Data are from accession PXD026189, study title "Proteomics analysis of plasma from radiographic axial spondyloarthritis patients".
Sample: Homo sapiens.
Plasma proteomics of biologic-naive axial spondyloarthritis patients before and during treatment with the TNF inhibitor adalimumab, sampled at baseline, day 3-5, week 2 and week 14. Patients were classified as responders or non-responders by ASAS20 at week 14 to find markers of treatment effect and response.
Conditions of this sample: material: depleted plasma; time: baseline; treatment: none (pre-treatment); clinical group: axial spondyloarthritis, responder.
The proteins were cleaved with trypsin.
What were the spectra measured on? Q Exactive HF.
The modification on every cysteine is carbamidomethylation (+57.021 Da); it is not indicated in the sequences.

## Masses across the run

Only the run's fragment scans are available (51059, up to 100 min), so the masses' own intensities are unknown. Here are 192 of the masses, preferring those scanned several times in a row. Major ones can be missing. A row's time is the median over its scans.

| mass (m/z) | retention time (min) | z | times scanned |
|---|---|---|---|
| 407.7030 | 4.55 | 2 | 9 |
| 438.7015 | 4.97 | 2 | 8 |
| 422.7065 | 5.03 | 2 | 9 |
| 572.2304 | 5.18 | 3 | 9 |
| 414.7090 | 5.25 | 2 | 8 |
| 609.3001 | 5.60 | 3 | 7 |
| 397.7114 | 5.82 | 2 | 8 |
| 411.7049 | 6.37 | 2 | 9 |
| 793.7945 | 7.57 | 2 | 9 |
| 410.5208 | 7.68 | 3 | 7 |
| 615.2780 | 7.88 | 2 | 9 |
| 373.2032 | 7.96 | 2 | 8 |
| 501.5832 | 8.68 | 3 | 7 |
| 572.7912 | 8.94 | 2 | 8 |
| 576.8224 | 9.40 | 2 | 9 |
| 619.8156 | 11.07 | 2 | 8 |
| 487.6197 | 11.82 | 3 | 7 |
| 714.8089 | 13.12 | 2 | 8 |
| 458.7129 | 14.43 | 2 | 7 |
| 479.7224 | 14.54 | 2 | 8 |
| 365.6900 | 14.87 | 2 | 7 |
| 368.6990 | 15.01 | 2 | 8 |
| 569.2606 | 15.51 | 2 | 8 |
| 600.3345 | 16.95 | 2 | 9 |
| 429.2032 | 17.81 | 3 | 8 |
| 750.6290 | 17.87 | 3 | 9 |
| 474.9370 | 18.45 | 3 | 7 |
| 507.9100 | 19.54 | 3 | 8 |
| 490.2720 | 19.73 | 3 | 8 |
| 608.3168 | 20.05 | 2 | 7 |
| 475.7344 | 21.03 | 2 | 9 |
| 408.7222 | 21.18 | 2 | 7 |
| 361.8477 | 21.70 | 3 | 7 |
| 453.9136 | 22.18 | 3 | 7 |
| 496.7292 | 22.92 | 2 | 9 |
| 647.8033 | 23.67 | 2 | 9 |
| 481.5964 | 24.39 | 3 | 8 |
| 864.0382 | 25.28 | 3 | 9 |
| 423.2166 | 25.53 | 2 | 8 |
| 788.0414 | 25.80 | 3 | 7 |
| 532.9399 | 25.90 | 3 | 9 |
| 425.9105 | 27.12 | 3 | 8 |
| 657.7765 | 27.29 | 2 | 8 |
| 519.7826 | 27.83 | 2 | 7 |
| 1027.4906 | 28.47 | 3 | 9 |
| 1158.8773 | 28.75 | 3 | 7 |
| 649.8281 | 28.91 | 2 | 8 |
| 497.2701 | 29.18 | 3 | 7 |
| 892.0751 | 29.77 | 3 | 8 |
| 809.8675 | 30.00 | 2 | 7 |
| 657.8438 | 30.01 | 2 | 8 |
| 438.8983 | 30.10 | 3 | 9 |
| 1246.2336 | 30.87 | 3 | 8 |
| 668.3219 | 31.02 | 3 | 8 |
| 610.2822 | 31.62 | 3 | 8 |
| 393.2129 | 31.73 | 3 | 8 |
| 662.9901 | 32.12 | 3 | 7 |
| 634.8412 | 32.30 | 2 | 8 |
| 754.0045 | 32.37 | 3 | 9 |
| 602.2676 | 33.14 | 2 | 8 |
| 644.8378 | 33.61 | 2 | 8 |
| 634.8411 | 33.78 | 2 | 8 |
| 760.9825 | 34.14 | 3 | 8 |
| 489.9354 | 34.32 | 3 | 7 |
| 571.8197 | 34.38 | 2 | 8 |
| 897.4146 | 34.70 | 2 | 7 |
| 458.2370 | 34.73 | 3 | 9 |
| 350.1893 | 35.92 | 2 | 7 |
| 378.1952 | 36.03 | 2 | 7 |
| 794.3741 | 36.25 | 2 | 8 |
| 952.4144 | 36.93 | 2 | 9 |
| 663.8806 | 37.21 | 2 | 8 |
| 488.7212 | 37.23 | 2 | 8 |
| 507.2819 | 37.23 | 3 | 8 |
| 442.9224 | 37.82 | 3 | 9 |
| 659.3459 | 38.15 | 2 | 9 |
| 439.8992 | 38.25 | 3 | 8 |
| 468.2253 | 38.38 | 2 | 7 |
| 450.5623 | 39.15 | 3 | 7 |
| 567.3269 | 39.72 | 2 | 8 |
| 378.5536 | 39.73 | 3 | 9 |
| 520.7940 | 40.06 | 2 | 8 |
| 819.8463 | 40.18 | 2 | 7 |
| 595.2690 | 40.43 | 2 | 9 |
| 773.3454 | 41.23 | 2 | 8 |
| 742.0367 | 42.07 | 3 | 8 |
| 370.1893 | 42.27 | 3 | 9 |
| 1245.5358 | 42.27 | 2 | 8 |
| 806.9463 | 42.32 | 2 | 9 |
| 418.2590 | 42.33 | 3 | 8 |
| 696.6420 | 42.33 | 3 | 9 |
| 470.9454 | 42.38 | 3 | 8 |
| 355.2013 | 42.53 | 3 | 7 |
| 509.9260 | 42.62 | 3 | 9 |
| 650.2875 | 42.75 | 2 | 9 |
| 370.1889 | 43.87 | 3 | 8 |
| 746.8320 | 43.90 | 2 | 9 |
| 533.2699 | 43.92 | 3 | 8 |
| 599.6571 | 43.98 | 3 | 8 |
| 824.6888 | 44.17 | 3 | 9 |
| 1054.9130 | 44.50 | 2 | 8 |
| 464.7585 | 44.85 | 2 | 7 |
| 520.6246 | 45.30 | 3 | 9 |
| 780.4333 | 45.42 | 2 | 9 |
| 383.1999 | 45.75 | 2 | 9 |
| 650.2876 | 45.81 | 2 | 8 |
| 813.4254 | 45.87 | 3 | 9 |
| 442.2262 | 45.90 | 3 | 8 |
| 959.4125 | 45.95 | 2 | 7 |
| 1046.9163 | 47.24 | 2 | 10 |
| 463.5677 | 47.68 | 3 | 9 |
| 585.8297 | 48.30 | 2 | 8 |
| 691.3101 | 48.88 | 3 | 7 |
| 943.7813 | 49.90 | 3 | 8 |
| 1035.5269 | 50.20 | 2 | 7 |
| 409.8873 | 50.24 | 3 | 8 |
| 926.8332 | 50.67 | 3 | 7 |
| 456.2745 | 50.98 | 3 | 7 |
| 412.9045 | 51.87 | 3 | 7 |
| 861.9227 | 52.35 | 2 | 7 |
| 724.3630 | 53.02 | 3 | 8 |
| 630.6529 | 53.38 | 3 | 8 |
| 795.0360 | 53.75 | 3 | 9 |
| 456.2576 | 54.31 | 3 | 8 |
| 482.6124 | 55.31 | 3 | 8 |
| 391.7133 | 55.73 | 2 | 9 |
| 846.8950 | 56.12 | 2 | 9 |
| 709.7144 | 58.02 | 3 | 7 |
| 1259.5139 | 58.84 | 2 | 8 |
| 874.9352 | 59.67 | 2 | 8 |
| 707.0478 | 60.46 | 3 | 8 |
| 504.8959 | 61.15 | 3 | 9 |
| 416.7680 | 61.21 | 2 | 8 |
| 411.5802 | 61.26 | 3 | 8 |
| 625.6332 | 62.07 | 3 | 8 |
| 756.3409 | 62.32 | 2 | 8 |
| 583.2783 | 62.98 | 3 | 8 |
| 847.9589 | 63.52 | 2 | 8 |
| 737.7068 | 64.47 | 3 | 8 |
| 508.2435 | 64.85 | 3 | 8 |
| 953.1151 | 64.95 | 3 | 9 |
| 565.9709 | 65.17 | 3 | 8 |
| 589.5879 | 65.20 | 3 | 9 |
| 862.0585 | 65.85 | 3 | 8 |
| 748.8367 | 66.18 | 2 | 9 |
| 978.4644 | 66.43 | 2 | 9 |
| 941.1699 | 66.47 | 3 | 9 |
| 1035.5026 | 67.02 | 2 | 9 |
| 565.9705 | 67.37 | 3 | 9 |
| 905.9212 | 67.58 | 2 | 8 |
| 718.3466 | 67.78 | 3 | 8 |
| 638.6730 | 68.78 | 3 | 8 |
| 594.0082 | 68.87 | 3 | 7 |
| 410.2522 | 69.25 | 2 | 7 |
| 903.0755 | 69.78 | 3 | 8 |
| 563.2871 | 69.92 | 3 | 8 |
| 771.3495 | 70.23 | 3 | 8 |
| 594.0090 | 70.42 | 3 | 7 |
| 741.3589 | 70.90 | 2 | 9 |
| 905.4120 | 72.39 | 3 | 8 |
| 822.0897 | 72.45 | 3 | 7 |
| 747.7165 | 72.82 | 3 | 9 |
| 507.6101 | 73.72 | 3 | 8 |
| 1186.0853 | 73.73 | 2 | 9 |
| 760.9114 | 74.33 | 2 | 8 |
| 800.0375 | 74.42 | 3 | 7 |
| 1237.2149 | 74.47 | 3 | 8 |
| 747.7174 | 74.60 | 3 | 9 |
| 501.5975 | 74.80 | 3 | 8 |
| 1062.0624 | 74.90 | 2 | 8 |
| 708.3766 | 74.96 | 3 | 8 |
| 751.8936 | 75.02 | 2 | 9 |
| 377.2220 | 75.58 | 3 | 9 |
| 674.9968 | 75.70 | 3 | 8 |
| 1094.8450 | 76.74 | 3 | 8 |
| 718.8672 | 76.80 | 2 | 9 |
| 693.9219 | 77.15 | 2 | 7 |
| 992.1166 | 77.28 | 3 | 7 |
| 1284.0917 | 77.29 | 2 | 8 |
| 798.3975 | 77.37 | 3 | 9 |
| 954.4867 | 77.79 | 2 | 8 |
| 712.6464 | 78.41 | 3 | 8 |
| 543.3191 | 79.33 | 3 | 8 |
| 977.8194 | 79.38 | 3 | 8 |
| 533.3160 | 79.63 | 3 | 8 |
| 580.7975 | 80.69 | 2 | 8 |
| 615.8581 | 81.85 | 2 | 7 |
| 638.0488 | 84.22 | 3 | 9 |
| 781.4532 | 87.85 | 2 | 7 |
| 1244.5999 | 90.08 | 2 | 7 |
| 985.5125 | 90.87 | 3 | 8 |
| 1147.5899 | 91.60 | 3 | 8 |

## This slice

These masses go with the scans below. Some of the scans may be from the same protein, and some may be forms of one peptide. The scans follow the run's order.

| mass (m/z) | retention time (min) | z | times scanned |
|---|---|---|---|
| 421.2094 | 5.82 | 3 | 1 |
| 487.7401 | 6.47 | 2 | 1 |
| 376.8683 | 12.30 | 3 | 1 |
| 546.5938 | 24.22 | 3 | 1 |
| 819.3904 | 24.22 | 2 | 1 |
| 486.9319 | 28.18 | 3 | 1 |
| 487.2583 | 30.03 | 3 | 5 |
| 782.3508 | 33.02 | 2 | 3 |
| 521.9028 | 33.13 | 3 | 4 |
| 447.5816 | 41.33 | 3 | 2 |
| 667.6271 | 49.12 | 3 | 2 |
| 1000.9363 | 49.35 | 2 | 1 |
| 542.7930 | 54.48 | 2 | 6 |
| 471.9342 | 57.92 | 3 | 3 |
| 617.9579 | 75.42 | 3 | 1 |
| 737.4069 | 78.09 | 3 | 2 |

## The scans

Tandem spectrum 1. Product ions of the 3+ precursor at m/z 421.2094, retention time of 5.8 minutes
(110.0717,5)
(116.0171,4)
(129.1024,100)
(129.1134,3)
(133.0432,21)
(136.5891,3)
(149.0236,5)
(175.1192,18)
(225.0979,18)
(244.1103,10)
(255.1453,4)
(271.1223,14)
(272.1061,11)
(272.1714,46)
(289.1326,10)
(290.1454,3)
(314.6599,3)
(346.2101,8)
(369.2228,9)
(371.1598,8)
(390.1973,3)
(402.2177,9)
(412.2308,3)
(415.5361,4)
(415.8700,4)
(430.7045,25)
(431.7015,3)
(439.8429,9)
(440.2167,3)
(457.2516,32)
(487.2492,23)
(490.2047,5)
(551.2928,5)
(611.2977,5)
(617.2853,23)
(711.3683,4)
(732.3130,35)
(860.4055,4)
Suggested sequence: CKIKDCGQPR, very high
Protein: Complement C1r subcomponent (C1R, P00736)
Fragment matches: 129.11 imm. R, 133.04 a1, 136.59 y2++, 175.12 y1, 255.15 y2-NH3, 271.12 b2-H2O, 272.11 b2-NH3, 272.17 y2, 289.13 b2, 314.66 b5-NH3++, 402.22 b3, 415.54 precursor-NH3+++, 415.87 precursor-NH3+++ 13C, 430.70 y7++, 431.70 b7++, 457.25 y4, 487.25 y8++, 551.29 y9++, 617.29 y5, 732.31 y6, 860.41 y7

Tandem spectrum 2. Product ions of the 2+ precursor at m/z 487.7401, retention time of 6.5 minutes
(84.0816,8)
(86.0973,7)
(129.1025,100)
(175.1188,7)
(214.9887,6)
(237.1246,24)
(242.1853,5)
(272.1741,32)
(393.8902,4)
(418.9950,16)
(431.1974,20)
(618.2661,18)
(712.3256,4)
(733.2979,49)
Suggested sequence: IKDCGQ(+0.98)PR, very high
Protein: Complement C1r subcomponent (C1R, P00736)
Fragment matches: 84.08 imm. K-NH3, 86.10 imm. L/I, 175.12 y1, 242.19 b2, 272.17 y2, 431.20 y7++, 618.27 y5, 733.30 y6

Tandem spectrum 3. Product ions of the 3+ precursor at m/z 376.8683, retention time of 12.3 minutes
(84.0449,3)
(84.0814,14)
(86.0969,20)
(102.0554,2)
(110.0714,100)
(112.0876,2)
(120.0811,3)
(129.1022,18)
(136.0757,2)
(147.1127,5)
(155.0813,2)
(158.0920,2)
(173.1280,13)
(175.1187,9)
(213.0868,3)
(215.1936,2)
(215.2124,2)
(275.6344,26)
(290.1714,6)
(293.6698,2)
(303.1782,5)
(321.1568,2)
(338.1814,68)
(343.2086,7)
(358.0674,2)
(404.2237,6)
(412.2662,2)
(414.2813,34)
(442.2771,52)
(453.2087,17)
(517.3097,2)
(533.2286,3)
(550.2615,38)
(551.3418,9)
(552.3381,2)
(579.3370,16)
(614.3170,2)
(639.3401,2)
Suggested sequence: RVSVHPDYR, very high
Protein: Complement C1r subcomponent (C1R, P00736)
Fragment matches: 110.07 imm. H, 112.09 imm. R-NH3, 136.08 imm. Y, 158.09 y1-NH3, 175.12 y1, 213.09 int PD, 275.63 y4++, 290.17 b5++, 321.16 y2-NH3, 338.18 y2, 343.21 b3, 414.28 a4, 442.28 b4, 453.21 y3, 550.26 y4, 551.34 a5, 579.34 b5

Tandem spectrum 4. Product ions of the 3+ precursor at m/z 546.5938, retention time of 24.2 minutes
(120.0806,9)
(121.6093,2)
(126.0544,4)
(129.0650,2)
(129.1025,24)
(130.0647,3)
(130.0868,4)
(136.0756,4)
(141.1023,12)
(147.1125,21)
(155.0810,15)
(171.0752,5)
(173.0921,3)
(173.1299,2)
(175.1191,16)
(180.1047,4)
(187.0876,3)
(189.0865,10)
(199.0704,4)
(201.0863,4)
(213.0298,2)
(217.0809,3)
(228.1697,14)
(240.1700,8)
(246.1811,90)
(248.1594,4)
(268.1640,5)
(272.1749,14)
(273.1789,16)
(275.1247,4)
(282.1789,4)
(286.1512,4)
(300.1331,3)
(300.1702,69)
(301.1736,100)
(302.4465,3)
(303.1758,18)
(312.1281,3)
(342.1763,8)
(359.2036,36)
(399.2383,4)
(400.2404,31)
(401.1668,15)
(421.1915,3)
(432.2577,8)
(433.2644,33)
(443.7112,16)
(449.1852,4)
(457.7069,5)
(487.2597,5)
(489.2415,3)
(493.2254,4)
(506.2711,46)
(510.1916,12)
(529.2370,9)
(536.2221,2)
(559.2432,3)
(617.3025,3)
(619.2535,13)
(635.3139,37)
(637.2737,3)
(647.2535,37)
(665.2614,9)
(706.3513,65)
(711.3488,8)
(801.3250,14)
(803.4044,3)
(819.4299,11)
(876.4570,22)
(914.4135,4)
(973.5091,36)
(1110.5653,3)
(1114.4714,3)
Suggested sequence: ESSSHHPGIAEFPSR, very high
Protein: Fibrinogen alpha chain (FGA, P02671)
Fragment matches: 120.08 imm. F, 155.08 int PG, 173.09 int AE-CO, 175.12 y1, 180.10 y3++, 189.09 a2, 199.07 b2-H2O, 201.09 int AE, 217.08 b2, 268.16 int PGI, 275.12 int HH, 312.13 int SSH, 342.18 y3-NH3, 359.20 y3, 401.17 b8-H2O++, 449.19 int SSHH, 457.71 b9-H2O++, 487.26 y9++, 489.24 y4-NH3, 493.23 b10-H2O++, 506.27 y4, 510.19 b5-H2O, 617.30 y5-H2O, 635.31 y5, 647.25 b6-H2O, 665.26 b6, 706.35 y6, 711.35 y13++, 801.33 b8-H2O, 819.43 y7, 876.46 y8, 914.41 b9-H2O, 973.51 y9, 1110.57 y10

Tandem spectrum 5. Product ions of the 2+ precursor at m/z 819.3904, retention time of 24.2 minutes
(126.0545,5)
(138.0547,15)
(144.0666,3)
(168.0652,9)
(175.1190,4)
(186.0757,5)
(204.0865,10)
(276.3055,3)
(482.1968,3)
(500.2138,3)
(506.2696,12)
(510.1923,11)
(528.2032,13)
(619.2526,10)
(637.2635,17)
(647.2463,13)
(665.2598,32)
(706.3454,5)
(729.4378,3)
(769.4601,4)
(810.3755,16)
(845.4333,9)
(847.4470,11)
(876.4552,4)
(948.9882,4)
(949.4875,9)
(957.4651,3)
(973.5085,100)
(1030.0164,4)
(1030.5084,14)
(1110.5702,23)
Same neutral mass as scan 4, at another charge and at about the same time. Recurring here: that scan's b6, y1, y4, y6, y8, y9 and y10.
Suggested sequence: ESSSHHPGIAEFPSR, high
Protein: Fibrinogen alpha chain (FGA, P02671)
Fragment matches: 175.12 y1, 506.27 y4, 510.19 b5-H2O, 528.20 b5, 637.26 a6, 647.25 b6-H2O, 665.26 b6, 706.35 y6, 810.38 precursor-H2O++, 876.46 y8, 973.51 y9, 1110.57 y10

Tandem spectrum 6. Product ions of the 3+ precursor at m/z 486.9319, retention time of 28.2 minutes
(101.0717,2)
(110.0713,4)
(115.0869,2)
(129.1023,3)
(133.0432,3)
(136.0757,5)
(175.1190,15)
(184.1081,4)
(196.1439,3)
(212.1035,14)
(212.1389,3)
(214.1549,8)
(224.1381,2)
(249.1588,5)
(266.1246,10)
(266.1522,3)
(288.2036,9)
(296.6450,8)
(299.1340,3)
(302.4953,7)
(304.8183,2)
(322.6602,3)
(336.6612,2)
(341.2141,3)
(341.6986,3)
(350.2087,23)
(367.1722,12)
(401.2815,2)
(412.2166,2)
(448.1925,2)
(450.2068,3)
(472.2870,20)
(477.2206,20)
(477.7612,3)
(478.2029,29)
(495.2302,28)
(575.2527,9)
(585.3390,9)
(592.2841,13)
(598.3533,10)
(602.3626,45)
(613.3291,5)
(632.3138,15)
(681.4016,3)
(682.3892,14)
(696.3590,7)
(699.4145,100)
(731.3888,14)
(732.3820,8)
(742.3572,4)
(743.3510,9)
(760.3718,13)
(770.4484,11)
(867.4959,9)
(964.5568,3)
Suggested sequence: QTHQPPAPNSLIR, very high
Protein: Complement C1q subcomponent subunit C (C1QC, P02747)
Fragment matches: 101.07 a1, 110.07 imm. H, 175.12 y1, 212.10 b2-H2O, 266.12 int HQ, 288.20 y2, 296.65 b5++, 299.13 int PNS, 336.66 b6-NH3++, 341.70 y6-NH3++, 350.21 y6++, 367.17 b3, 401.28 y3, 412.22 int PNSL, 477.22 b4-H2O, 478.20 b4-NH3, 495.23 b4, 575.25 b5-NH3, 585.34 y5-NH3, 592.28 b5, 602.36 y5, 681.40 y6-H2O, 682.39 y6-NH3, 699.41 y6, 732.38 a7, 742.36 b7-H2O, 743.35 b7-NH3, 760.37 b7, 770.45 y7, 867.50 y8, 964.56 y9

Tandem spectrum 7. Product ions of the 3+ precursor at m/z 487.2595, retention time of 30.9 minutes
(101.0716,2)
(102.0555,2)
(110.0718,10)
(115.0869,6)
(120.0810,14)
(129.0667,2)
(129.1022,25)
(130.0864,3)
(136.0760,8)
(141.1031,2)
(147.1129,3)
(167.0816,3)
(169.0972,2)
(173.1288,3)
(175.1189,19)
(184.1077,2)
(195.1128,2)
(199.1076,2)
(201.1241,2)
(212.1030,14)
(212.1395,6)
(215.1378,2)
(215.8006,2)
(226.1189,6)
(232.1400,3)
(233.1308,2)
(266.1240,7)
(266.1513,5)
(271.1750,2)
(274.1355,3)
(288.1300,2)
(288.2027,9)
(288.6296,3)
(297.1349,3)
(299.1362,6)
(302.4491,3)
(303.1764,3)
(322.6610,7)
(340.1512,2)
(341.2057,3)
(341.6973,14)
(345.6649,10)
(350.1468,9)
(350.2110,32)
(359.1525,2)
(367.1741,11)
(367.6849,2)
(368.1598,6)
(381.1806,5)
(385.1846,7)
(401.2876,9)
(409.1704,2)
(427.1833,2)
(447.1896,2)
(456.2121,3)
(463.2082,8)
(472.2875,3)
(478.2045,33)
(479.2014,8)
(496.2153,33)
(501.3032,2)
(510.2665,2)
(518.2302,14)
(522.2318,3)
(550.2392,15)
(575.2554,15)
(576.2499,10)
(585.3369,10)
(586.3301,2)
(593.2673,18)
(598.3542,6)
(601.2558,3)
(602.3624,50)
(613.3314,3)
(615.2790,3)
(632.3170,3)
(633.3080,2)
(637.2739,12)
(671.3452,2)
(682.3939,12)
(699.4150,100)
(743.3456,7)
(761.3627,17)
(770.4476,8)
Against scan 6, this peptide measures about 0.98 Da heavier. Recurring here: that scan's b3, y1, y2, y3, y5, y6, y6++ and y7. Shifted by that mass, divided by the ion's charge: scan 6's b4 to 496.22, b5 to 593.27, b5++ to 297.13, b7 to 761.36.
Suggested sequence: QTHQ(+0.98)PPAPNSLIR, moderate; alternatively Q(+0.98)THQPPAPNSLIR, very low
Protein: Complement C1q subcomponent subunit C (C1QC, P02747)
Fragment matches (best match): 101.07 a1, 110.07 imm. H, 141.10 int PA-CO, 169.10 int PA, 173.13 int SL-CO, 175.12 y1, 195.11 int PP, 201.12 int SL, 212.10 b2-H2O, 266.15 int PPA, 271.18 y2-NH3, 288.13 b5-H2O++, 288.20 y2, 297.13 b5++, 299.14 int PNS, 341.21 y6-H2O++, 341.70 y6-NH3++, 345.66 b6++, 350.15 b3-NH3, 350.21 y6++, 367.17 b3, 381.18 b7++, 401.29 y3, 478.20 b4-H2O, 496.22 b4, 575.26 b5-H2O, 585.34 y5-NH3, 593.27 b5, 602.36 y5, 682.39 y6-NH3, 699.42 y6, 743.35 b7-H2O, 761.36 b7, 770.45 y7

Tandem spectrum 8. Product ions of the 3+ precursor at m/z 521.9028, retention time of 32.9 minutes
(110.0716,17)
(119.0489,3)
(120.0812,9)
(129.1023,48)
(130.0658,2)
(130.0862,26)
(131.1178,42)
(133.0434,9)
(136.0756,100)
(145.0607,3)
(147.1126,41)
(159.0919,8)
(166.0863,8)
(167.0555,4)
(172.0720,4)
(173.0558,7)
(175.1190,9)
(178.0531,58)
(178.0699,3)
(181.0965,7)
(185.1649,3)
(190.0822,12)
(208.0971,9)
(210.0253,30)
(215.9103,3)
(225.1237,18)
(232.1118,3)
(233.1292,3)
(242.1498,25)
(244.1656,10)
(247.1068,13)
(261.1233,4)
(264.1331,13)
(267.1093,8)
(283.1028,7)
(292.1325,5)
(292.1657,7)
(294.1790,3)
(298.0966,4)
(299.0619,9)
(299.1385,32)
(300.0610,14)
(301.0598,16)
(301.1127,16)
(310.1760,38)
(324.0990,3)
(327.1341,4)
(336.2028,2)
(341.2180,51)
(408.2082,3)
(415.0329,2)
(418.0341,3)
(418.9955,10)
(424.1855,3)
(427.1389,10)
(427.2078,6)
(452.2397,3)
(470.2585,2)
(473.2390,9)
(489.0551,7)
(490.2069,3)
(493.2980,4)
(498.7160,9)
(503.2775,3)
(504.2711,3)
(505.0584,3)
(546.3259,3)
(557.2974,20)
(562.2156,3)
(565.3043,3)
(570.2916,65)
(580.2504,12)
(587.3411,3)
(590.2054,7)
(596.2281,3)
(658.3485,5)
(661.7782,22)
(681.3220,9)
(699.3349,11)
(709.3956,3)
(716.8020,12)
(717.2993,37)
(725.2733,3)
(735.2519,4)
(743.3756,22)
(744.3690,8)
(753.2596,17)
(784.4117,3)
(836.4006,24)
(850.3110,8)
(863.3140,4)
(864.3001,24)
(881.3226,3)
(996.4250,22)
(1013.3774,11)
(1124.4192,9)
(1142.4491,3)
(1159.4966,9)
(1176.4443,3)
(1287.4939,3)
Suggested sequence: IQYYCHEPYYK, very high
Protein: Complement C1r subcomponent (C1R, P00736)
Fragment matches: 110.07 imm. H, 129.10 y1-H2O, 130.09 y1-NH3, 133.04 imm. C(cam), 136.08 imm. Y, 147.11 y1, 225.12 b2-NH3, 233.13 int PY-CO, 242.15 b2, 261.12 int PY, 267.11 int HE, 292.17 y2-H2O, 298.10 int CH, 299.14 int YY-CO, 310.18 y2, 324.10 int YC, 327.13 int YY, 424.19 b6-H2O++, 427.14 int CHE, 473.24 y3, 490.21 y7-NH3++, 498.72 y7++, 570.29 y4, 580.25 y8++, 590.21 int YCHE, 661.78 y9++, 681.32 y5-H2O, 699.33 y5, 716.80 y10-H2O++, 717.30 y10-NH3++, 836.40 y6, 996.43 y7, 1159.50 y8

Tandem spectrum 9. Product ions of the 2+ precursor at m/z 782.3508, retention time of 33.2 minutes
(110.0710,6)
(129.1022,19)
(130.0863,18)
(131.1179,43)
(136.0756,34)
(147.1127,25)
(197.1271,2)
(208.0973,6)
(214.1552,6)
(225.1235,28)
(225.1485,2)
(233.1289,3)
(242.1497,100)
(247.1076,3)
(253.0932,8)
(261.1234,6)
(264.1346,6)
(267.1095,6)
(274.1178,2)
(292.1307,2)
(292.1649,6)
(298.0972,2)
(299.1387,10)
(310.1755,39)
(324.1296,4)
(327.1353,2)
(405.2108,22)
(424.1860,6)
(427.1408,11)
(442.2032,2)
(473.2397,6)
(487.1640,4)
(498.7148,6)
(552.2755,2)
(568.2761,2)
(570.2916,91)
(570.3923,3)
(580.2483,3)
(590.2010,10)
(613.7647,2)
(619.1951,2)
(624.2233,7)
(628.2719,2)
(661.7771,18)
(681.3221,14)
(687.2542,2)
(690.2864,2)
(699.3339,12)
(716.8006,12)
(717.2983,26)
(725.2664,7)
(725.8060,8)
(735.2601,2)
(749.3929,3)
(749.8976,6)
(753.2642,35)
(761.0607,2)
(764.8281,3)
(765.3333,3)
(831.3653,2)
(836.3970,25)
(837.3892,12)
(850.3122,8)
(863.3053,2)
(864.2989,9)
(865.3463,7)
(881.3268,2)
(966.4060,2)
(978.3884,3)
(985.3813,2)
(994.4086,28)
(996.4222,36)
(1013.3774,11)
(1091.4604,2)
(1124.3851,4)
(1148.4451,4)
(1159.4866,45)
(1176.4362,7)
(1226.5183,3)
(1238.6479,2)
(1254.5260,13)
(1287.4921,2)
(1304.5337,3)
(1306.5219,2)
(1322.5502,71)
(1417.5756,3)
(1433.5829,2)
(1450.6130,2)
Same neutral mass as scan 8, in a different charge state and at about the same time. Shared peaks include that scan's y4, y5, y6, y7, y7++, y8, y8++ and y9++.
Suggested sequence: IQYYCHEPYYK, very high
Protein: Complement C1r subcomponent (C1R, P00736)
Fragment matches: 110.07 imm. H, 129.10 y1-H2O, 130.09 y1-NH3, 136.08 imm. Y, 147.11 y1, 214.16 a2, 225.12 b2-NH3, 233.13 int PY-CO, 242.15 b2, 261.12 int PY, 264.13 int QY-CO, 267.11 int HE, 292.13 int QY, 292.16 y2-H2O, 298.10 int CH, 299.14 int YY-CO, 310.18 y2, 327.14 int YY, 405.21 b3, 424.19 int PYY, 427.14 int CHE, 473.24 y3, 487.16 int YYC, 498.71 y7++, 568.28 b4, 570.29 y4, 580.25 y8++, 590.20 int YCHE, 624.22 int YYCH, 661.78 y9++, 681.32 y5-H2O, 699.33 y5, 716.80 y10-H2O++, 717.30 y10-NH3++, 725.81 y10++, 836.40 y6, 994.41 b7, 996.42 y7, 1091.46 b8, 1159.49 y8, 1254.53 b9, 1304.53 y9-H2O, 1322.55 y9, 1417.58 b10, 1433.58 y10-NH3, 1450.61 y10

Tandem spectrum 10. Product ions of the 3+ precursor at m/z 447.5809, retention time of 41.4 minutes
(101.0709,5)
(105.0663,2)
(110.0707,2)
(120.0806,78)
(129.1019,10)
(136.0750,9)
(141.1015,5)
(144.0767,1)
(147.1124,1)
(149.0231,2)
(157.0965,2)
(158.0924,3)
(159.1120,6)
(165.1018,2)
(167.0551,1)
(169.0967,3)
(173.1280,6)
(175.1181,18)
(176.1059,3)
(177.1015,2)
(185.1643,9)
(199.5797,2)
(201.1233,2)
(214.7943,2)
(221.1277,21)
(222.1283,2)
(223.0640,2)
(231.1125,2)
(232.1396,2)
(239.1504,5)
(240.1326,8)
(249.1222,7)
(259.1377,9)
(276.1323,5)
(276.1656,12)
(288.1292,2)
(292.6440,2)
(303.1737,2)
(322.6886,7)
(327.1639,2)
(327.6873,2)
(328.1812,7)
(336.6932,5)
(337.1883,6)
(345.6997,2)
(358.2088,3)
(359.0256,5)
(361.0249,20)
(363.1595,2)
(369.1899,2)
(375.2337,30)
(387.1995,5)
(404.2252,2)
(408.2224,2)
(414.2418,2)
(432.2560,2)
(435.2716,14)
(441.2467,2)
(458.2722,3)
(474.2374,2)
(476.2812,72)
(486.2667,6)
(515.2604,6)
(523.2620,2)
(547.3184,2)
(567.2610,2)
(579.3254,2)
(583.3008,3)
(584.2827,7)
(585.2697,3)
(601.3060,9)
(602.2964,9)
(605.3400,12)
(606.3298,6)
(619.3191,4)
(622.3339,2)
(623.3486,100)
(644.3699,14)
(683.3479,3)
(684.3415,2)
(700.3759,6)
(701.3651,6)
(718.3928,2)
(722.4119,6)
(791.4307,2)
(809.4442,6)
Suggested sequence: QKFQSVFTVTR, very high
Protein: Complement C1q subcomponent subunit C (C1QC, P02747)
Fragment matches: 101.07 a1, 120.08 b2-H2O++, 158.09 y1-NH3, 173.13 int TV-CO, 175.12 y1, 201.12 int TV, 221.13 int FT-CO, 231.11 int FT-H2O, 239.15 b2-H2O, 240.13 b2-NH3, 249.12 int FT, 259.14 y2-NH3, 276.13 int FQ, 276.17 y2, 303.17 y5-H2O++, 358.21 y3-NH3, 375.23 y3, 387.20 b3-NH3, 404.23 b3, 458.27 y4-H2O, 476.28 y4, 515.26 b4-NH3, 601.31 b5-H2O, 602.30 b5-NH3, 605.34 y5-H2O, 606.33 y5-NH3, 619.32 b5, 623.35 y5, 700.38 b6-H2O, 701.37 b6-NH3, 718.39 b6, 722.41 y6, 791.43 y7-H2O, 809.44 y7

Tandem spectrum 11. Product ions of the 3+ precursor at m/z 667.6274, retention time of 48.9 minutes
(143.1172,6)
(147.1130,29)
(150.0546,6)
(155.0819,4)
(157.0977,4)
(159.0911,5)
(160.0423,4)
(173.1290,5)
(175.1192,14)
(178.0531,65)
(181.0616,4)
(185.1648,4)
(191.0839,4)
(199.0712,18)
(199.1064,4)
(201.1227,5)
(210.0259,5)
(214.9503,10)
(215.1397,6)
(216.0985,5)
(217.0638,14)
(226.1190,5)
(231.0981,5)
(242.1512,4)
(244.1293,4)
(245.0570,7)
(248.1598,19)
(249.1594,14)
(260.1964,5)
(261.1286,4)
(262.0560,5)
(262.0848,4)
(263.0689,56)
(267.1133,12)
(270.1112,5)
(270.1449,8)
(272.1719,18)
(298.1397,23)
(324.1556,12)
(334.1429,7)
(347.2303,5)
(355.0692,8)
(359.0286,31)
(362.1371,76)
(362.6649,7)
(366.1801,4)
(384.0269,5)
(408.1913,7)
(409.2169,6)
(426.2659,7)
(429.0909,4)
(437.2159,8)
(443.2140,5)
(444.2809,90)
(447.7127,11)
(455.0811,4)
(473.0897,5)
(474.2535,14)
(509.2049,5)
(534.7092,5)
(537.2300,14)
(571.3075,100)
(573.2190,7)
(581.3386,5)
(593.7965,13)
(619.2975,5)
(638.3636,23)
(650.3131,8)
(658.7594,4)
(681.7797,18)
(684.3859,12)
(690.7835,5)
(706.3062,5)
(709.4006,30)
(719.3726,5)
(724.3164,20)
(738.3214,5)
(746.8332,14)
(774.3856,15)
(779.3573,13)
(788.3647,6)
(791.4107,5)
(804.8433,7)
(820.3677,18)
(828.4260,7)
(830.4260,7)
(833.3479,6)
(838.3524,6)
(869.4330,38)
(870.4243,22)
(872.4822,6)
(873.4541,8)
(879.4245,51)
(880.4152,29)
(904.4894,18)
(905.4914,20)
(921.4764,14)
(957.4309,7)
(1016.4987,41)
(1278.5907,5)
Suggested sequence: M(+15.99)DVFSQNM(+15.99)FCAGHPSLK, very high
Protein: Complement C1r subcomponent (C1R, P00736)
Fragment matches: 147.11 y1, 199.07 b2-CH4SO, 245.06 b2-H2O, 260.20 y2, 263.07 b2, 298.14 b3-CH4SO, 334.14 a3, 347.23 y3, 362.14 b3, 426.27 y4-H2O, 444.28 y4, 509.20 b4, 581.34 y5, 638.36 y6, 709.40 y7, 738.32 y13-NH3++, 746.83 y13++, 820.37 y14++, 838.35 b7, 869.43 y8, 1016.50 y9

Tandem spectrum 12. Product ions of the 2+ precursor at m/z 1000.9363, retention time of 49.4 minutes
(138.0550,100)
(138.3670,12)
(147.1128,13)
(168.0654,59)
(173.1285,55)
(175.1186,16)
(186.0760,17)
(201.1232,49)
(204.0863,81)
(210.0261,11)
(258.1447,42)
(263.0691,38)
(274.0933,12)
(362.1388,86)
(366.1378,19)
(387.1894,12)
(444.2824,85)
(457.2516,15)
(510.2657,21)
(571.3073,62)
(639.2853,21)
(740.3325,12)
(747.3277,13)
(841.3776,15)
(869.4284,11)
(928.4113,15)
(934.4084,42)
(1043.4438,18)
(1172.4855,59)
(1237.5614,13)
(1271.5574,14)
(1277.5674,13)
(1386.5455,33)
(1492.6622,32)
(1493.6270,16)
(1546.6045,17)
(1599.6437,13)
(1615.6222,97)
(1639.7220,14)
Same neutral mass as scan 11, at another charge and at about the same time. Shared peaks include that scan's b2, b3, y1, y4 and y8.
Suggested sequence: M(+15.99)DVFSQNM(+15.99)FCAGHPSLK, high
Protein: Complement C1r subcomponent (C1R, P00736)
Fragment matches: 147.11 y1, 263.07 b2, 362.14 b3, 444.28 y4, 639.29 y11++, 869.43 y8, 1277.57 y11, 1492.66 y13, 1639.72 y14

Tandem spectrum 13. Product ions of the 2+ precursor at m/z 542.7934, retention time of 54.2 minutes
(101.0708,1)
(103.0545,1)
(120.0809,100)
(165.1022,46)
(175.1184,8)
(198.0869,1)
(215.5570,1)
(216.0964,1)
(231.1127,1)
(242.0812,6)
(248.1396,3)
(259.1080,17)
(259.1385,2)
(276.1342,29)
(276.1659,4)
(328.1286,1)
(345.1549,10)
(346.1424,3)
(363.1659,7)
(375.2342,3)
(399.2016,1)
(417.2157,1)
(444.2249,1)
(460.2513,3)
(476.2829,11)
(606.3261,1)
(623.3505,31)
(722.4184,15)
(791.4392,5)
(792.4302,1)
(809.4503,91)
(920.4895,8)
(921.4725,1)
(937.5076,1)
Compared with scan 10, the neutral mass is about 256.15 Da lighter. Recurring here: scan 10's y1, y2, y3, y4, y5, y6 and y7. Shifted by that mass: that scan's b5 to 363.17 (b3 here).
Suggested sequence: FQSVFTVTR, very high
Protein: Complement C1q subcomponent subunit C (C1QC, P02747)
Fragment matches: 101.07 imm. Q, 120.08 imm. F, 175.12 y1, 198.09 int QS-H2O, 216.10 int QS, 248.14 a2, 259.11 b2-NH3, 259.14 y2-NH3, 276.13 b2, 276.17 y2, 345.15 b3-H2O, 346.14 b3-NH3, 363.17 b3, 375.23 y3, 444.22 b4-H2O, 460.25 y8-H2O++, 476.28 y4, 606.33 y5-NH3, 623.35 y5, 722.42 y6, 791.44 y7-H2O, 792.43 y7-NH3, 809.45 y7, 920.49 y8-NH3, 937.51 y8

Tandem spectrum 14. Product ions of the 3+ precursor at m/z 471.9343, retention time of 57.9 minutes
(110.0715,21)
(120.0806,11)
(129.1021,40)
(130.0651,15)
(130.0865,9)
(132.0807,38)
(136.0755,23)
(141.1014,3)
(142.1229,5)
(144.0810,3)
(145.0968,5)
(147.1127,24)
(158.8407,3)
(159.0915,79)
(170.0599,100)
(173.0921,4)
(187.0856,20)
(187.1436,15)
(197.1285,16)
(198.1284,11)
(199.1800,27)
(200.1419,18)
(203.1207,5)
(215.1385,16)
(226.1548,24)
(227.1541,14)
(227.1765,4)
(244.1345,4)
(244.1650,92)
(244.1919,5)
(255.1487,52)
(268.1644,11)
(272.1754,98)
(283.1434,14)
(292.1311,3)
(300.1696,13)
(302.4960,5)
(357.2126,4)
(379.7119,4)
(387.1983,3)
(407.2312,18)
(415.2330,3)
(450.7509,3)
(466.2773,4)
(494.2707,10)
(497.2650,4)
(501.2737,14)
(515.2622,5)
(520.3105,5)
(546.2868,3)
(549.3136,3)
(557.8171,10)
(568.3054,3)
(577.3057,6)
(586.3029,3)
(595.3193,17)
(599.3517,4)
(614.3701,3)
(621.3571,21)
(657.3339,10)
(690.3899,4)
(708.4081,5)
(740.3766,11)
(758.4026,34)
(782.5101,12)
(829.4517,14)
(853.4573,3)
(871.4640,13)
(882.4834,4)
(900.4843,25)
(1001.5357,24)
Suggested sequence: WILTAAHTLYPK, high; alternatively WILTAAHTIYPK, very low
Protein: Complement C1r subcomponent (C1R, P00736) (or a close relative)
Fragment matches (best match): 110.07 imm. H, 129.10 y1-H2O, 130.09 y1-NH3, 136.08 imm. Y, 145.10 int TA-CO, 147.11 y1, 159.09 imm. W, 173.09 int TA, 187.14 int LT-CO, 197.13 int LT-H2O, 199.18 int IL-CO, 215.14 int LT, 226.15 y2-H2O, 227.18 int IL, 244.17 y2, 272.18 a2, 300.17 b2, 357.21 int LTAA, 379.71 y6++, 407.23 y3, 415.23 y7++, 450.75 y8++, 501.27 y9++, 515.26 int HTLY, 520.31 y4, 549.31 y10-NH3++, 557.82 y10++, 614.37 y11++, 621.36 y5, 829.45 y7, 882.48 y8-H2O, 900.48 y8, 1001.54 y9

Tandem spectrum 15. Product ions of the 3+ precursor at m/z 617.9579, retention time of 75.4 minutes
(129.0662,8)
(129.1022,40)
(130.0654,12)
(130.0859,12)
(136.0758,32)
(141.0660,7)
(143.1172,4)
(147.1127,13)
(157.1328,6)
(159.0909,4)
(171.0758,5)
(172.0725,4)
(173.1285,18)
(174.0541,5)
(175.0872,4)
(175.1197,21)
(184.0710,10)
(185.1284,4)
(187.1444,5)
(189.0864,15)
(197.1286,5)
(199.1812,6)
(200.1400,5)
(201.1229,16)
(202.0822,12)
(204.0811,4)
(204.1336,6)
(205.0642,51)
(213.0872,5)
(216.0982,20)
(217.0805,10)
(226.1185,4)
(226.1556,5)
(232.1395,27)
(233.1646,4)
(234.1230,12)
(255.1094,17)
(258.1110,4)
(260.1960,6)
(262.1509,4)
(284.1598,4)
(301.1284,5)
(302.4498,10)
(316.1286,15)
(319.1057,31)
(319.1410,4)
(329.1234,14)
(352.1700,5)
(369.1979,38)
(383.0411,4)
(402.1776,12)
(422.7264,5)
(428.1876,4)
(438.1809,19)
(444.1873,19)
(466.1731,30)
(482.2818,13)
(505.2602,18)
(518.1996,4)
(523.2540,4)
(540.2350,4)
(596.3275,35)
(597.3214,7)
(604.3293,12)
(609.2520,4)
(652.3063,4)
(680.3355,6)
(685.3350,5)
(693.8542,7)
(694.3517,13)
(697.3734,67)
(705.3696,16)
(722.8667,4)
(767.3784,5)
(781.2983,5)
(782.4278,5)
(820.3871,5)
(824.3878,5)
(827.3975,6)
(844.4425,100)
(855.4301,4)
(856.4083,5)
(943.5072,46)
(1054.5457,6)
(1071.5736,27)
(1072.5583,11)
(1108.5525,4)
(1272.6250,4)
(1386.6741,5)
Suggested sequence: M(+15.99)GNFPW(+31.99)QVFTNIHGR, high
Protein: Complement C1r subcomponent (C1R, P00736)
Fragment matches: 141.07 b2-CH4SO, 159.09 imm. W, 172.07 int GN, 175.12 y1, 205.06 b2, 216.10 int TN, 232.14 y2, 255.11 b3-CH4SO, 316.13 int PW(+31.99), 319.11 b3, 319.14 int GNF, 352.17 y3-NH3, 369.20 y3, 402.18 b4-CH4SO, 422.73 y7++, 438.18 a4, 444.19 int PW(+31.99)Q, 466.17 b4, 482.28 y4, 596.33 y5, 680.34 y6-NH3, 685.34 y11-NH3++, 693.85 y11++, 697.37 y6, 767.38 y12++, 781.30 b6, 844.44 y7, 943.51 y8, 1054.55 y9-NH3, 1071.57 y9, 1272.63 y10-NH3, 1386.67 y11

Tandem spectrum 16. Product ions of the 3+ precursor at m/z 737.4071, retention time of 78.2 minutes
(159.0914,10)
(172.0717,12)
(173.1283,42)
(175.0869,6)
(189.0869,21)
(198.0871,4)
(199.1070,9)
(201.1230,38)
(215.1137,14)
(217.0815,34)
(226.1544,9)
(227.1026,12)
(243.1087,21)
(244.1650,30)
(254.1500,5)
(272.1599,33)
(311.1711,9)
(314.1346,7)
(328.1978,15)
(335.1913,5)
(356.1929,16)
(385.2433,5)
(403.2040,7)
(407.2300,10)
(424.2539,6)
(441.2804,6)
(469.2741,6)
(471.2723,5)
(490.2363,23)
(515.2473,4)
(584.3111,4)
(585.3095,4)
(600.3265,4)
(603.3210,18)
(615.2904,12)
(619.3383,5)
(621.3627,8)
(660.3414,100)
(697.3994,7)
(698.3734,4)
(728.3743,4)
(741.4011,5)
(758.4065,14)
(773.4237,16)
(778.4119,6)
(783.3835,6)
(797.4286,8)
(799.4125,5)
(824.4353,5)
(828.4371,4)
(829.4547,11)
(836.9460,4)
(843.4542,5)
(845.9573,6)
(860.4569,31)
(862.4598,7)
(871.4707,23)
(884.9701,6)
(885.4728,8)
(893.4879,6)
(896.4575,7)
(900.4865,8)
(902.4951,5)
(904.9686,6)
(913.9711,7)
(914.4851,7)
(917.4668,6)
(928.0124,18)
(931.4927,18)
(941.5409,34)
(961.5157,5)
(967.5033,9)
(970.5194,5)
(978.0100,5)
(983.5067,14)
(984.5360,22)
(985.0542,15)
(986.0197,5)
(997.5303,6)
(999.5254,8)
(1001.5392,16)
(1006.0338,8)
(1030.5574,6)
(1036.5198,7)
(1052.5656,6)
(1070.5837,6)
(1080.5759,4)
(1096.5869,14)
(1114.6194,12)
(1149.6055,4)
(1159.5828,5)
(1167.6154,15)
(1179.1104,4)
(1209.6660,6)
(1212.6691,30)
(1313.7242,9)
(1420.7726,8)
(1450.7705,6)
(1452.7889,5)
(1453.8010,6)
Compared with scan 14, this peptide measures about 796.42 Da heavier. Shared peaks include that scan's y2, y3, y5, y7, y8 and y9. Shifted by that mass: scan 14's b2 to 1096.59 (b11 here).
Suggested sequence: GGGALLGDRWILTAAHTLYPK, high; alternatively GGGALLGDRWILTAAHTIYPK, very low
Protein: Complement C1r subcomponent (C1R, P00736) (or a close relative)
Fragment matches (best match): 159.09 imm. W, 172.07 b3, 215.11 a4, 226.15 y2-H2O, 243.11 b4, 244.17 y2, 328.20 a5, 356.19 b5, 407.23 y3, 441.28 a6, 469.27 b6, 621.36 y5, 741.40 y6-NH3, 758.41 y6, 797.43 b9, 829.45 y7, 836.95 b17-H2O++, 845.96 b17++, 862.46 y15-H2O++, 871.47 y15++, 893.49 b18-H2O++, 900.49 y8, 902.50 b18++, 928.01 y16++, 983.51 b10, 1001.54 y9, 1096.59 b11, 1114.62 y10, 1209.67 b12, 1452.79 b15, 1453.80 b15 13C

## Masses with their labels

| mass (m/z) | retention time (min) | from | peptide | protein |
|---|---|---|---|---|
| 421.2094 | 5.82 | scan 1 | CKIKDCGQPR | C1R |
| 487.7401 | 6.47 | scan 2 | IKDCGQ(+0.98)PR | C1R |
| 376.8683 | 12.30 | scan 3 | RVSVHPDYR | C1R |
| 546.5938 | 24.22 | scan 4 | ESSSHHPGIAEFPSR | FGA |
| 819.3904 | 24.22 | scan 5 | ESSSHHPGIAEFPSR | FGA |
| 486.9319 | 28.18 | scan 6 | QTHQPPAPNSLIR | C1QC |
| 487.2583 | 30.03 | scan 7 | QTHQ(+0.98)PPAPNSLIR (site uncertain) | C1QC |
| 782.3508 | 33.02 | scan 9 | IQYYCHEPYYK | C1R |
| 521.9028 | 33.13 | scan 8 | IQYYCHEPYYK | C1R |
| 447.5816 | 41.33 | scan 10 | QKFQSVFTVTR | C1QC |
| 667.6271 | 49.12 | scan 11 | M(+15.99)DVFSQNM(+15.99)FCAGHPSLK | C1R |
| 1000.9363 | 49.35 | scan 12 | M(+15.99)DVFSQNM(+15.99)FCAGHPSLK | C1R |
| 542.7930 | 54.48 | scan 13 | FQSVFTVTR | C1QC |
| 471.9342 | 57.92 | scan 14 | WILTAAHTLYPK | C1R (or a close relative) |
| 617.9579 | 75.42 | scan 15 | M(+15.99)GNFPW(+31.99)QVFTNIHGR | C1R |
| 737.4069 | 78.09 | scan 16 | GGGALLGDRWILTAAHTLYPK | C1R (or a close relative) |

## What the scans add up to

- Scans 1, 2, 3, 8, 9, 11, 12, 14, 15 and 16: 8 peptides of Complement C1r subcomponent (C1R, P00736). These scans cover residues 371-380, 402-412, 472-507, 539-547 and 630-646 of its 705 residues. 2 of the peptides could also come from a close relative.
- Scans 6, 7, 10 and 13: 3 peptides of Complement C1q subcomponent subunit C (C1QC, P02747). These scans cover residues 116-139 of its 245 residues.